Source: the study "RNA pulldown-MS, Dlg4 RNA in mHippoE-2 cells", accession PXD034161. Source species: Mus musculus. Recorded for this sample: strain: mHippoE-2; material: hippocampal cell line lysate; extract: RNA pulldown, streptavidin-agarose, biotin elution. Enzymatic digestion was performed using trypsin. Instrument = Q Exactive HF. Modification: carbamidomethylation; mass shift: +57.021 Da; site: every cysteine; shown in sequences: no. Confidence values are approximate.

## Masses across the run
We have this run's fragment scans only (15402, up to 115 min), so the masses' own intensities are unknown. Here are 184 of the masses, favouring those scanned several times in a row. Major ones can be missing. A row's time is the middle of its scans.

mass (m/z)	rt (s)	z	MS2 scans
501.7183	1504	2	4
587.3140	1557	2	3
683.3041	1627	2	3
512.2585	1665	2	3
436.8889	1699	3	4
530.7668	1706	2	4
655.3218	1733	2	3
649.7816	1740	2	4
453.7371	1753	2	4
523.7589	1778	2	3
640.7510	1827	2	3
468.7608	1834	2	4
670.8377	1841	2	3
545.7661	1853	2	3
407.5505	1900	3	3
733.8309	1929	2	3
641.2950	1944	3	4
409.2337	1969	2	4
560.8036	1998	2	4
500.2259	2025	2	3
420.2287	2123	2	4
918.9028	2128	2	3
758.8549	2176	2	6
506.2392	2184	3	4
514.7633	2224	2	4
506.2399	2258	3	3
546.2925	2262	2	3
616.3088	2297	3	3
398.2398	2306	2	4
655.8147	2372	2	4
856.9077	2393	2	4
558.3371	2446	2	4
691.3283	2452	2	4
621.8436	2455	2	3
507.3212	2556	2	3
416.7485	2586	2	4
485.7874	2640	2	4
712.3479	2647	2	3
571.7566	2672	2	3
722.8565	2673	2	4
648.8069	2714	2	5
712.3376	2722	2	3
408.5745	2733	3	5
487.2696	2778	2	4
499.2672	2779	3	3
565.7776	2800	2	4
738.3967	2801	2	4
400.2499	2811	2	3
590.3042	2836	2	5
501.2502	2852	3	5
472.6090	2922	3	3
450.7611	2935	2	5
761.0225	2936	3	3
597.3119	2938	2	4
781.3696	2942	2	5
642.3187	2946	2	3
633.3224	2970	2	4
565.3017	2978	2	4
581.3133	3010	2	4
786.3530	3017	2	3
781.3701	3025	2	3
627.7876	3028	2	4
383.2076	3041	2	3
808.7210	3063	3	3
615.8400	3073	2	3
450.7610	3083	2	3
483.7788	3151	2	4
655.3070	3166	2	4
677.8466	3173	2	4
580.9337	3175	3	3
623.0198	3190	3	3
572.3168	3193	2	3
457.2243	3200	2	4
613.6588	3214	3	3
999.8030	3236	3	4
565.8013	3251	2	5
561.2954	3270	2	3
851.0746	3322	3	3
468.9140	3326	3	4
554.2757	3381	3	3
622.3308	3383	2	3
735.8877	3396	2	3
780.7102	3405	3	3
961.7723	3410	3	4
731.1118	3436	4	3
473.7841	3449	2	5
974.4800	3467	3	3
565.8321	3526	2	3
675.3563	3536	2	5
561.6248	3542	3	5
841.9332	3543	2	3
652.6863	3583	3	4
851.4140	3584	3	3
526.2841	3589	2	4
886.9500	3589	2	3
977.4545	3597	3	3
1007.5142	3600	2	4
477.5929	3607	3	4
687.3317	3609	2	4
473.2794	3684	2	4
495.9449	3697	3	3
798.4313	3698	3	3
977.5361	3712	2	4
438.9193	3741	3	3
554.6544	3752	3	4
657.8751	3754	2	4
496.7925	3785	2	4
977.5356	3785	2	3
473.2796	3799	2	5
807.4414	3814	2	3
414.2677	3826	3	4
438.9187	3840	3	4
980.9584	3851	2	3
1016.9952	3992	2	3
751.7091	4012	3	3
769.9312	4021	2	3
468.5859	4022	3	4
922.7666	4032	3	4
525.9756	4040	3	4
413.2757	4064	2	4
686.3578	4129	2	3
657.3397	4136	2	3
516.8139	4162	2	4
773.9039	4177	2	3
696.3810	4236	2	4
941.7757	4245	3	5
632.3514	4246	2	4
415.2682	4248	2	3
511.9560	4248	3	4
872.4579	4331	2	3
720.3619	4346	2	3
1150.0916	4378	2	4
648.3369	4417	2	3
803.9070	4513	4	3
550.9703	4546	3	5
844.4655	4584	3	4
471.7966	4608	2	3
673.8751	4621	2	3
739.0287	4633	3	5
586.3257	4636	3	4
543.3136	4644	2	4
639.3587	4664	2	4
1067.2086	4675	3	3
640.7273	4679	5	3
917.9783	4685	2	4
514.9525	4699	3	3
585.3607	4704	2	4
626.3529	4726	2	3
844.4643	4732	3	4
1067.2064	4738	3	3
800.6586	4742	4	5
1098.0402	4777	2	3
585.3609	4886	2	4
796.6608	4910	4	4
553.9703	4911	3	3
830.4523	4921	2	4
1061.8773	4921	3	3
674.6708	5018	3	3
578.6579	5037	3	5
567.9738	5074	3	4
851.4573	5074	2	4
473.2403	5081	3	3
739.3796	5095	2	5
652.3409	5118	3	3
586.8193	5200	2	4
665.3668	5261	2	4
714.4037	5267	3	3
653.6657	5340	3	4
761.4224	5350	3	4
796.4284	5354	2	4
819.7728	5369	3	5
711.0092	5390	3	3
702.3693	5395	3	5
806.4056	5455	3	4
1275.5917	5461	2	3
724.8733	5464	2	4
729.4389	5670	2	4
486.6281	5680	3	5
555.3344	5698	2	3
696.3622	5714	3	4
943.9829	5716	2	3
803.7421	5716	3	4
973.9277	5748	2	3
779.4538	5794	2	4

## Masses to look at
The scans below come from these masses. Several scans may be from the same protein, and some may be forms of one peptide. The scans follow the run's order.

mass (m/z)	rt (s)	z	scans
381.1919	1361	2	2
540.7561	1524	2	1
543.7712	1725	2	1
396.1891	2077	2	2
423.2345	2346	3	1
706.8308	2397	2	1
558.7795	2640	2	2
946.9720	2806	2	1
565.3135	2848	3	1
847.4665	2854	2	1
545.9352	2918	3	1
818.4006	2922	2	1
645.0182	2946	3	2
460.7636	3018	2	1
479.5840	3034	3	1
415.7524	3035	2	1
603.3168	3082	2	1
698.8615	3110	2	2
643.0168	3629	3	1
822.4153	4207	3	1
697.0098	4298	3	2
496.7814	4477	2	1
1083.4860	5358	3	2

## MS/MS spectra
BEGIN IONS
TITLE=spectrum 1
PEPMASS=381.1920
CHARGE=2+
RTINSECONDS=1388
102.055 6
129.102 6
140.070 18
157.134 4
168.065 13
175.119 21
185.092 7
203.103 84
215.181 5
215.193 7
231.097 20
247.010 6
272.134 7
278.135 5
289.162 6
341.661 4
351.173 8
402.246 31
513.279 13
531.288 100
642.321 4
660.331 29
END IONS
Interpretation: TETTPGR
Match confidence: strong
Fragment annotation: {"531.29": "y5", "203.10": "a2", "660.33": "y6", "175.12": "y1", "231.10": "b2", "513.28": "y5-H2O", "102.06": "imm E", "642.32": "y6-H2O"}

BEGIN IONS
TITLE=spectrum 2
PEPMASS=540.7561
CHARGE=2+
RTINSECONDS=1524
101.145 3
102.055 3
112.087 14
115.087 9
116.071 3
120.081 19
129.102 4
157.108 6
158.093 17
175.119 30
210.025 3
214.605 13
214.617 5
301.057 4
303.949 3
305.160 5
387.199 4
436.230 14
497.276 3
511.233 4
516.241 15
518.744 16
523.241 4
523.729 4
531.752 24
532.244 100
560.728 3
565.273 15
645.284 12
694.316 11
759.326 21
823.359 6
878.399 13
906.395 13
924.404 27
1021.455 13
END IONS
Interpretation: RTEEENFR
Match confidence: very strong
Fragment annotation: {"532.24": "prec-NH3++", "175.12": "y1", "924.40": "y7", "531.75": "prec-H2O++", "759.33": "b6", "120.08": "imm F", "158.09": "y1-NH3", "565.27": "y4", "516.24": "b4", "436.23": "y3", "112.09": "imm R-NH3", "878.40": "a7", "906.40": "b7", "645.28": "b5", "694.32": "y5", "157.11": "y1-H2O", "823.36": "y6", "305.16": "y2-NH3", "387.20": "b3", "102.06": "imm E"}

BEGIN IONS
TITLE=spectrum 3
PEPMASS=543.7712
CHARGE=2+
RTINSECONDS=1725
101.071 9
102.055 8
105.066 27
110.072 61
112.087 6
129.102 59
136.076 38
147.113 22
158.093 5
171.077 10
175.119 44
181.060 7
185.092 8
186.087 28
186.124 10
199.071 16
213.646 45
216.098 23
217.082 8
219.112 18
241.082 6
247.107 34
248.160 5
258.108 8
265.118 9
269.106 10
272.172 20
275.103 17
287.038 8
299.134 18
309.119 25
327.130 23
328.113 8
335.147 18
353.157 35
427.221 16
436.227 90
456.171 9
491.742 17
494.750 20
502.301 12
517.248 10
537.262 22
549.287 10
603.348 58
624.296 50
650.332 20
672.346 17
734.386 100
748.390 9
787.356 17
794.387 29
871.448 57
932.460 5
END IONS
Interpretation: SQHMTEVVR
Match confidence: very strong
Fragment annotation: {"734.39": "y6", "436.23": "y7++", "110.07": "imm H", "603.35": "y5", "871.45": "y7", "175.12": "y1", "353.16": "b3", "216.10": "b2", "335.15": "b3-H2O", "491.74": "y8-NH3++", "427.22": "y7-H2O++", "199.07": "b2-NH3", "502.30": "y4", "269.11": "int(HM)", "101.07": "imm Q", "102.06": "imm E", "112.09": "imm R-NH3", "158.09": "y1-NH3"}

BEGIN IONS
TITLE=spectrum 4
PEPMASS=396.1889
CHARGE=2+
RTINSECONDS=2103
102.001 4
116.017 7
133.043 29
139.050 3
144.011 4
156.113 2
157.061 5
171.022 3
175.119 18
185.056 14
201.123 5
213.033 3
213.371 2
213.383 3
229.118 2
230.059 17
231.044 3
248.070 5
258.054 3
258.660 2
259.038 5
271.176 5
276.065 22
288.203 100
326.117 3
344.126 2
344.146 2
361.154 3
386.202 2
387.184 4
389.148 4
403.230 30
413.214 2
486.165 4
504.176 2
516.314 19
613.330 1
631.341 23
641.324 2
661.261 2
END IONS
Interpretation: DAMADIR
Match confidence: strong
Fragment annotation: {"288.20": "y2", "403.23": "y3", "175.12": "y1", "271.18": "y2-NH3", "201.12": "int(DI-CO)", "389.15": "b4", "387.18": "prec-H2O++", "486.17": "b5-H2O", "361.15": "a4", "229.12": "int(DI)", "386.20": "y3-NH3", "504.18": "b5"}

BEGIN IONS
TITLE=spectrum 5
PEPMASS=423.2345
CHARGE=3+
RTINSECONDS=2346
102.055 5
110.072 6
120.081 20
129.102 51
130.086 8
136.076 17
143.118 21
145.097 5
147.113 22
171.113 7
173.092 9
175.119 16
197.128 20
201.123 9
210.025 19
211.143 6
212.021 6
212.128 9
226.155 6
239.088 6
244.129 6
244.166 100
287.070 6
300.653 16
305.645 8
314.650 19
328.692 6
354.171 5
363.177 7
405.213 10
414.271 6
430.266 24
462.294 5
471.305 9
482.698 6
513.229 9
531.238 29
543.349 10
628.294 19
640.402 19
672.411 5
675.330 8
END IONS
Interpretation: ADKESPPISVPK
Match confidence: very strong
Fragment annotation: {"244.17": "y2", "129.10": "y1-H2O", "531.24": "b5", "430.27": "y4", "147.11": "y1", "197.13": "int(VP)", "314.65": "b6++", "628.29": "b6", "640.40": "y6", "543.35": "y5", "513.23": "b5-H2O", "201.12": "int(IS)", "130.09": "y1-NH3", "305.65": "b6-H2O++", "363.18": "b7++", "211.14": "int(PI)", "244.13": "int(DK)", "226.16": "y2-H2O", "354.17": "b7-H2O++", "102.06": "imm E"}

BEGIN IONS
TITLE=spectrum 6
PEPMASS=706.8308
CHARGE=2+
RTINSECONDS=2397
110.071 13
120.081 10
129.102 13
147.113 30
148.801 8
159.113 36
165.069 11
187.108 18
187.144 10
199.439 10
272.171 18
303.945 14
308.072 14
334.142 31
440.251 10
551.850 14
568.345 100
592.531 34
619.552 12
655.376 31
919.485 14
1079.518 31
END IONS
Interpretation: SVM[Oxidation]CTYSPPLNK
Match confidence: very strong
Fragment annotation: {"568.35": "y5", "159.11": "a2", "334.14": "b3", "655.38": "y6", "1079.52": "y9", "147.11": "y1", "187.11": "b2", "919.49": "y8", "308.07": "int(M[Oxidation]C)", "129.10": "y1-H2O"}

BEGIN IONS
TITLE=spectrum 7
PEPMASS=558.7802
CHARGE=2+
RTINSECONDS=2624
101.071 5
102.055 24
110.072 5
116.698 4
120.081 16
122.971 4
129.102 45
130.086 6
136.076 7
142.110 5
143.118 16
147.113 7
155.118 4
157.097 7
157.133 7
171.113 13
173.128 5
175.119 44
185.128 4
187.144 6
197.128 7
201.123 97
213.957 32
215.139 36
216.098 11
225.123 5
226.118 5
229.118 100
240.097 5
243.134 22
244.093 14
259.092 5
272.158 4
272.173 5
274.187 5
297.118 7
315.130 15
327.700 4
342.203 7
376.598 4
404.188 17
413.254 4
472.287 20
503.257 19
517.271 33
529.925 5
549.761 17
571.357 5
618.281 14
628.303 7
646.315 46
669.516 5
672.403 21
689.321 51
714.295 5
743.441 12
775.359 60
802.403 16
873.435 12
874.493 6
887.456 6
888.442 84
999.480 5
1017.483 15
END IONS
Interpretation: no confident match

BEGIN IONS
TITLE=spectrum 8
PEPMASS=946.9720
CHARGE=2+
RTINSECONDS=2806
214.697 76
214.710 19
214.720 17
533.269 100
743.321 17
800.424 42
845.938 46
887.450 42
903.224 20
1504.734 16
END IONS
Interpretation: FLQSSSEVQSPAVPSSSR
Match confidence: weak
Fragment annotation: {"533.27": "y5", "800.42": "y8", "887.45": "y9", "1504.73": "y15"}

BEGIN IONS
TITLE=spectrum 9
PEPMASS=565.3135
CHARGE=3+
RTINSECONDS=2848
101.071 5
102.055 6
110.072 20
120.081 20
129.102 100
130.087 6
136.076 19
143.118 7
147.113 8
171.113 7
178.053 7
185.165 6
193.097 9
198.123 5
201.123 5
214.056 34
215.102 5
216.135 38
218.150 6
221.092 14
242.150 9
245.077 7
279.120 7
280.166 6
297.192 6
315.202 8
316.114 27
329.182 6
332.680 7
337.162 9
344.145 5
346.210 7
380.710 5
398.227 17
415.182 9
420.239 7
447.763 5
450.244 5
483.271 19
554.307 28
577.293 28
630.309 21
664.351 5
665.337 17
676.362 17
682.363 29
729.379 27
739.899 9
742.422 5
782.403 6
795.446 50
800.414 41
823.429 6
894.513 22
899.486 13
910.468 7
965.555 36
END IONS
Interpretation: SKVDEAVAVLQAHQAK
Match confidence: very strong
Fragment annotation: {"129.10": "y1-H2O", "795.45": "y7", "800.41": "b8", "216.14": "b2", "965.56": "y9", "682.36": "y6", "554.31": "y5", "316.11": "int(DEA)", "729.38": "b7", "894.51": "y8", "630.31": "b6", "110.07": "imm H", "483.27": "y4", "665.34": "y6-NH3", "398.23": "y7++", "899.49": "b9", "337.16": "int(QAH)", "415.18": "int(VDEA)", "242.15": "int(LQ)", "739.90": "y14++", "147.11": "y1", "315.20": "b3", "245.08": "int(DE)", "143.12": "int(AV-CO)", "171.11": "int(AV)", "346.21": "y3", "218.15": "y2", "130.09": "y1-NH3", "102.06": "imm E", "297.19": "b3-H2O", "329.18": "y3-NH3", "782.40": "b8-H2O", "447.76": "y8++", "215.10": "int(VD)", "101.07": "imm Q", "344.15": "int(VDE)", "201.12": "y2-NH3", "450.24": "b9++", "198.12": "b2-H2O"}
Likely also present: GYSFVTTAER [z=2] - b2 221.09, y5 577.29, y6 676.36, y7 823.43, y8 910.47

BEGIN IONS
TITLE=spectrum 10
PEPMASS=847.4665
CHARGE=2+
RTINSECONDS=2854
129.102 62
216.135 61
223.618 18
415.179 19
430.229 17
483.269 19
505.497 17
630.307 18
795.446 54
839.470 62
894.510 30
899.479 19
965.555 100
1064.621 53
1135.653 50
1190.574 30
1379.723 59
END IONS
Same neutral mass as scan 9, at another charge and at about the same time. Recurring here: scan 9's b2, b6, b9, y4, y7, y8 and y9.
Interpretation: SKVDEAVAVLQAHQAK
Match confidence: very strong
Fragment annotation: {"965.56": "y9", "129.10": "y1-H2O", "216.14": "b2", "1379.72": "y13", "795.45": "y7", "1064.62": "y10", "1135.65": "y11", "894.51": "y8", "483.27": "y4", "899.48": "b9", "415.18": "int(VDEA)", "630.31": "b6", "430.23": "b4"}

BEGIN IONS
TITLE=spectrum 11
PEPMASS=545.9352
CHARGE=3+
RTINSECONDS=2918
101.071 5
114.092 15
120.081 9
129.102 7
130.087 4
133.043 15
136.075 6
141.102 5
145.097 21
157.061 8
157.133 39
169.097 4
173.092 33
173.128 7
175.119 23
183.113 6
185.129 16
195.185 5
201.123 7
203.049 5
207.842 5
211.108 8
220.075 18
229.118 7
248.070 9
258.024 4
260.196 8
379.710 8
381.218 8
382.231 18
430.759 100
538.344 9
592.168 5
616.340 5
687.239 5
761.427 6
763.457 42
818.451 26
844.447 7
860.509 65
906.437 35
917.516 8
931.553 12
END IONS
Interpretation: CSDGDGLAPPQHLIR
Match confidence: very strong
Fragment annotation: {"430.76": "y7++", "860.51": "y7", "763.46": "y6", "157.13": "int(LA-CO)", "175.12": "y1", "382.23": "y6++", "220.08": "a2", "185.13": "int(LA)", "133.04": "a1", "931.55": "y8", "248.07": "b2", "538.34": "y4", "141.10": "int(AP-CO)", "687.24": "b7-H2O", "592.17": "b6", "101.07": "imm Q", "169.10": "int(AP)"}

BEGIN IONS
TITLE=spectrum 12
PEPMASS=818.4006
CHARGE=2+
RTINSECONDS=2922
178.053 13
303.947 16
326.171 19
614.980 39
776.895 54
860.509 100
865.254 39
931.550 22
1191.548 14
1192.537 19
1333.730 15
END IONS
Interpretation: CSDGDGLAPPQHLIR
Match confidence: weak
Fragment annotation: {"860.51": "y7", "931.55": "y8"}

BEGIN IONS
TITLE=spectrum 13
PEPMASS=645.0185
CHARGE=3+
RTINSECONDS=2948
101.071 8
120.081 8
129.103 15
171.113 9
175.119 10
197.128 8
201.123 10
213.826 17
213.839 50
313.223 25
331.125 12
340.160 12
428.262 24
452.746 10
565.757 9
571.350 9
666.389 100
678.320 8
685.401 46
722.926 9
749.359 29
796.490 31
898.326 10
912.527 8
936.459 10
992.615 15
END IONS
Interpretation: GTSDQLPGANPVPKPEVVK
Match confidence: strong
Fragment annotation: {"666.39": "y13++", "796.49": "y7", "129.10": "y1-H2O", "992.62": "y9", "331.13": "int(SDQ)", "340.16": "int(PGAN)", "571.35": "y5", "722.93": "y14++", "101.07": "imm Q"}

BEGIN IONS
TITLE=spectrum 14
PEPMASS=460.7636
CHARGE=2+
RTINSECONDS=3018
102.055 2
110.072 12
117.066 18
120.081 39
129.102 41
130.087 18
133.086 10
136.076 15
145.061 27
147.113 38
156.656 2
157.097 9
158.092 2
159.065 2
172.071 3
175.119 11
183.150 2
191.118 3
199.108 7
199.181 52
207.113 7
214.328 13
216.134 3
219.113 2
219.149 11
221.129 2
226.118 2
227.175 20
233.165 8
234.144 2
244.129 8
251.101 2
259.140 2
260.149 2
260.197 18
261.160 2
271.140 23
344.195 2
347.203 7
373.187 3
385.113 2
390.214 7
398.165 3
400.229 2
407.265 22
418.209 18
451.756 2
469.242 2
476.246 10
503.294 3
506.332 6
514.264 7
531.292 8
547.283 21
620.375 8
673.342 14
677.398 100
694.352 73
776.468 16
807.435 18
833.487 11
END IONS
Interpretation: SGVGNVFIK
Match confidence: very strong
Fragment annotation: {"677.40": "y6", "129.10": "y1-H2O", "120.08": "imm F", "147.11": "y1", "145.06": "b2", "271.14": "int(VGN)", "407.27": "y3", "260.20": "y2", "130.09": "y1-NH3", "117.07": "a2", "418.21": "int(GNVF)", "776.47": "y7", "833.49": "y8", "157.10": "int(GV)", "244.13": "b3", "620.38": "y5", "233.17": "int(FI-CO)", "514.26": "b6", "506.33": "y4", "216.13": "a3", "172.07": "int(GN)", "398.17": "b5-NH3", "451.76": "prec-H2O++", "261.16": "int(FI)", "226.12": "b3-H2O"}

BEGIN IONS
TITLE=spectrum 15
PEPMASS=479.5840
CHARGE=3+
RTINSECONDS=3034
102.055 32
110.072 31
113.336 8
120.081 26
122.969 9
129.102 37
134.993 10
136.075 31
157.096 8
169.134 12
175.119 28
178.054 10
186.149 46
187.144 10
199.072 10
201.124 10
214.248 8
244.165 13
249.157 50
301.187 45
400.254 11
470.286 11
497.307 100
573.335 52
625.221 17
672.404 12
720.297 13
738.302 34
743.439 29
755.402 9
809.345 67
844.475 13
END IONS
Interpretation: EDSSHSLALPVGPK
Match confidence: strong
Fragment annotation: {"497.31": "y5", "809.35": "b8-H2O", "249.16": "y5++", "301.19": "y3", "129.10": "y1-H2O", "738.30": "b7-H2O", "102.06": "a1", "110.07": "imm H", "625.22": "b6-H2O", "244.17": "y2", "400.25": "y4", "201.12": "int(SL)", "157.10": "int(VG)"}

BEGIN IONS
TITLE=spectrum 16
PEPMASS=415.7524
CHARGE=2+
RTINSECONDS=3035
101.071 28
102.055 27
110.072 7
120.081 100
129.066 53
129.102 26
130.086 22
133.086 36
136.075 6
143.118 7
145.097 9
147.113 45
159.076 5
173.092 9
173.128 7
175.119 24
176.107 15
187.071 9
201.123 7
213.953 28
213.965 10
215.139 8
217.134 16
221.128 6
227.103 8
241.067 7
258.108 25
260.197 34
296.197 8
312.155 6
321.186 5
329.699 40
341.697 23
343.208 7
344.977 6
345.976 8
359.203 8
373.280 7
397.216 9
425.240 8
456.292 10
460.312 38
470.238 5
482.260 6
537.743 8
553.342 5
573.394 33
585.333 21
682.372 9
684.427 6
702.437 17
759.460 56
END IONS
Interpretation: AGEISLLK
Match confidence: very strong
Fragment annotation: {"759.46": "y7", "129.07": "b2", "147.11": "y1", "460.31": "y4", "260.20": "y2", "573.39": "y5", "101.07": "a2", "102.06": "imm E", "129.10": "y1-H2O", "258.11": "b3", "130.09": "y1-NH3", "702.44": "y6", "373.28": "y3", "343.21": "y6-NH3++", "684.43": "y6-H2O"}

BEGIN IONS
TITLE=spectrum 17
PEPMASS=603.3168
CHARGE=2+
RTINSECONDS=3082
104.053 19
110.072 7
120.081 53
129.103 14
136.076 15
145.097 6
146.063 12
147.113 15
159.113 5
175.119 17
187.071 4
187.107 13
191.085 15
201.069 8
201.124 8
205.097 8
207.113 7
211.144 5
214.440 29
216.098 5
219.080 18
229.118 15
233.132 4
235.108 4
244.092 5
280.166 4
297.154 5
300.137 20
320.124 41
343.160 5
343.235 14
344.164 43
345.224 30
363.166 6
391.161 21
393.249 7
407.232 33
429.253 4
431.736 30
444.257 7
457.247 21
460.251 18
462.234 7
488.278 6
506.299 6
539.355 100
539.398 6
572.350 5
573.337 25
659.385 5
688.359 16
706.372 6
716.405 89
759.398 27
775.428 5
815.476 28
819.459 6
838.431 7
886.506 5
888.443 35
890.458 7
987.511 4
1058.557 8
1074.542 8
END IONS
Interpretation: FGDAVGSVQLGR
Match confidence: very strong
Fragment annotation: {"716.41": "y7", "120.08": "imm F", "320.12": "b3", "345.22": "y3", "815.48": "y8", "391.16": "b4", "175.12": "y1", "1058.56": "y11", "205.10": "b2", "363.17": "a4", "659.39": "y6", "572.35": "y5", "244.09": "int(GDA)", "886.51": "y9", "343.16": "int(GDAV)"}

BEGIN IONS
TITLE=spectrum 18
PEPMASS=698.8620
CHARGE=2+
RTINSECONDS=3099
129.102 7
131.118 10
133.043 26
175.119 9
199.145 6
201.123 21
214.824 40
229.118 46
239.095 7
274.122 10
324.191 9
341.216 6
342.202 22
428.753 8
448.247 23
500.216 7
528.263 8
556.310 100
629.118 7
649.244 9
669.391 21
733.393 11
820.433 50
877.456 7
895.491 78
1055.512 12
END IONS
Interpretation: EVLCPELPPGSAK
Match confidence: strong
Fragment annotation: {"556.31": "y6", "895.49": "y9", "229.12": "b2", "133.04": "imm C(cam)", "448.25": "y9++", "342.20": "b3", "669.39": "y7", "201.12": "a2", "1055.51": "y10", "274.12": "int(LC)", "324.19": "b3-H2O", "528.26": "y10++", "129.10": "y1-H2O", "500.22": "int(LCPE)"}

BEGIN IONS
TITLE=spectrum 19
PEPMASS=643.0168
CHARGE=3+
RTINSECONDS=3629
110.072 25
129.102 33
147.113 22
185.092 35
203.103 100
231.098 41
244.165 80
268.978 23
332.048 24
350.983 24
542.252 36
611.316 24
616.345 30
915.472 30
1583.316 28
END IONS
Interpretation: TEQGTVIGLLNANPM[Oxidation]KPK
Match confidence: strong
Fragment annotation: {"203.10": "a2", "244.17": "y2", "231.10": "b2", "129.10": "y1-H2O", "915.47": "y8", "616.35": "y5", "147.11": "y1"}

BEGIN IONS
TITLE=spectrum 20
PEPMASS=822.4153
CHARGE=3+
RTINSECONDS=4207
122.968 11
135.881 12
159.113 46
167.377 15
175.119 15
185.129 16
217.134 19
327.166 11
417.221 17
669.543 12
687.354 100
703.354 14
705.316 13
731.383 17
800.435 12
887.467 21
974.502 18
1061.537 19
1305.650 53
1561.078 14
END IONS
Interpretation: SVSASTVLSAQEPFSSSLGNVQNR
Match confidence: strong
Fragment annotation: {"687.35": "y6", "1305.65": "y12", "159.11": "a2", "887.47": "y8", "1061.54": "y10", "974.50": "y9", "417.22": "y3", "175.12": "y1", "800.44": "y7", "327.17": "b4-H2O"}

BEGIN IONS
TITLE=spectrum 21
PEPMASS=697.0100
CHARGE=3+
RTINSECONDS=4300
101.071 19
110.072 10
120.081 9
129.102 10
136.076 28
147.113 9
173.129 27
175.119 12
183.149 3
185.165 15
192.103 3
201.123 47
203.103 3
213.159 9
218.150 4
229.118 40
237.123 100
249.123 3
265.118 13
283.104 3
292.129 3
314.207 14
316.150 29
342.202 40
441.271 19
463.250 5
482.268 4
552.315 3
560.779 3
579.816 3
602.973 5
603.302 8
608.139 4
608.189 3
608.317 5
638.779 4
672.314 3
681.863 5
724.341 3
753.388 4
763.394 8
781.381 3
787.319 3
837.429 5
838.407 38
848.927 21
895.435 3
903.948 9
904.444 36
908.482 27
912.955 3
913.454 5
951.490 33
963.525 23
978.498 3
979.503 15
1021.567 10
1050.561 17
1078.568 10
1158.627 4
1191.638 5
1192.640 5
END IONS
Interpretation: TYQGNYGFHLGFLQSGTAK
Match confidence: very strong
Fragment annotation: {"237.12": "a2", "201.12": "y2-NH3", "904.44": "y17-NH3++", "136.08": "imm Y", "908.48": "y9", "848.93": "y16++", "101.07": "imm Q", "265.12": "b2", "1021.57": "y10", "110.07": "imm H", "129.10": "y1-H2O", "903.95": "y17-H2O++", "147.11": "y1", "120.08": "imm F", "763.39": "y14++", "681.86": "y13++", "913.45": "y17++ iso1", "463.25": "y5", "218.15": "y2", "1158.63": "y11", "912.96": "y17++", "579.82": "y11++", "292.13": "int(YQ)"}
Likely also present: DIIVIGNDITYR [z=2] - y1 175.12, b2 229.12, b3 342.20, b4 441.27, y4 552.32, y6 781.38, y7 838.41, y8 951.49, y9 1050.56

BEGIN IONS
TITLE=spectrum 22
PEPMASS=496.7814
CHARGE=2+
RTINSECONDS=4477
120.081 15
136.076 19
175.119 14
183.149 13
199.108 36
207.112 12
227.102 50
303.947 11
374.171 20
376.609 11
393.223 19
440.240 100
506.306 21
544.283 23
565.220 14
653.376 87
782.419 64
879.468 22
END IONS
Interpretation: IPEFIAFR
Match confidence: very strong
Fragment annotation: {"440.24": "y7++", "653.38": "y5", "782.42": "y6", "227.10": "int(PE)", "199.11": "int(PE-CO)", "879.47": "y7", "506.31": "y4", "374.17": "int(PEF)", "393.22": "y3", "120.08": "imm F", "175.12": "y1", "183.15": "a2"}

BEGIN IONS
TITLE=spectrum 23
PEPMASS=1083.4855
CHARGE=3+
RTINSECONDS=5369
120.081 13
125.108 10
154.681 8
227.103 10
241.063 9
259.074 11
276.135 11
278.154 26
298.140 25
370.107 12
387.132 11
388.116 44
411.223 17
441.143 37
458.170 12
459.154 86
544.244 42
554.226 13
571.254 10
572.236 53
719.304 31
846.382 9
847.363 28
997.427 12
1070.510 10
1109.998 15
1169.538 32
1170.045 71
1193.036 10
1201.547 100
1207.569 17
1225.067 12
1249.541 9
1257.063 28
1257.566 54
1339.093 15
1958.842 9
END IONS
Interpretation: unidentified

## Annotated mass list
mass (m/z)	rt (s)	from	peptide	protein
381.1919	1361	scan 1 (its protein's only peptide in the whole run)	TETTPGR	Uncharacterized protein (Q3V0X8) (rests on one peptide)
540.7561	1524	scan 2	RTEEENFR	Tp53
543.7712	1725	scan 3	SQHMTEVVR	Tp53
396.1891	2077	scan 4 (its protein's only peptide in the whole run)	DAMADIR	Ccdc158 (rests on one peptide)
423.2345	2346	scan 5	ADKESPPISVPK	Ttk
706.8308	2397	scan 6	SVM[Oxidation]CTYSPPLNK	Tp53
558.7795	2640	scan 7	no label	-
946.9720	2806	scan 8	FLQSSSEVQSPAVPSSSR (uncertain)	Mcm10, if the peptide is right
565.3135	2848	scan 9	SKVDEAVAVLQAHQAK	Pabpc1
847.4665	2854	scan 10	SKVDEAVAVLQAHQAK	Pabpc1
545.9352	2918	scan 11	CSDGDGLAPPQHLIR	Tp53
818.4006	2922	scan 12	CSDGDGLAPPQHLIR (uncertain)	Tp53, if the peptide is right
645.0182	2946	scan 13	GTSDQLPGANPVPKPEVVK	Jcad
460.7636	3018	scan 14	SGVGNVFIK	a variant or close relative of Pabpc1
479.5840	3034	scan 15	EDSSHSLALPVGPK	Jcad
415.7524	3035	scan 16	AGEISLLK	Lzts3
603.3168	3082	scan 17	FGDAVGSVQLGR	Jcad
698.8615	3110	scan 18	EVLCPELPPGSAK	Tp53
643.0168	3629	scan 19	TEQGTVIGLLNANPM[Oxidation]KPK	Mcm10
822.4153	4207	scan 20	SVSASTVLSAQEPFSSSLGNVQNR	Ttk
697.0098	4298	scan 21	TYQGNYGFHLGFLQSGTAK	Tp53
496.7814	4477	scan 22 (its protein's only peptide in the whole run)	IPEFIAFR	Naa25 (rests on one peptide)
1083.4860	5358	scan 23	no label	-

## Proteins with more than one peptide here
- Scans 2, 3, 6, 11, 18 and 21: 6 peptides of Cellular tumor antigen p53 (Tp53, P02340). These scans cover residues 99-129, 163-171, 179-193, 280-287 and 290-302 of its 390 residues. Scan 12 may belong here too.
- Scans 5 and 20: 2 peptides of Dual specificity protein kinase TTK (Ttk, P35761). These scans cover residues 198-221 and 431-442 of its 856 residues.
- Scans 9, 10 and 14: 2 peptides of Polyadenylate-binding protein 1 (Pabpc1, P29341) or of its close relatives.
- Scans 13, 15 and 17: 3 peptides of Junctional cadherin 5-associated protein (Jcad, Q5DTX6). These scans cover residues 778-796, 986-997 and 1108-1121 of its 1320 residues.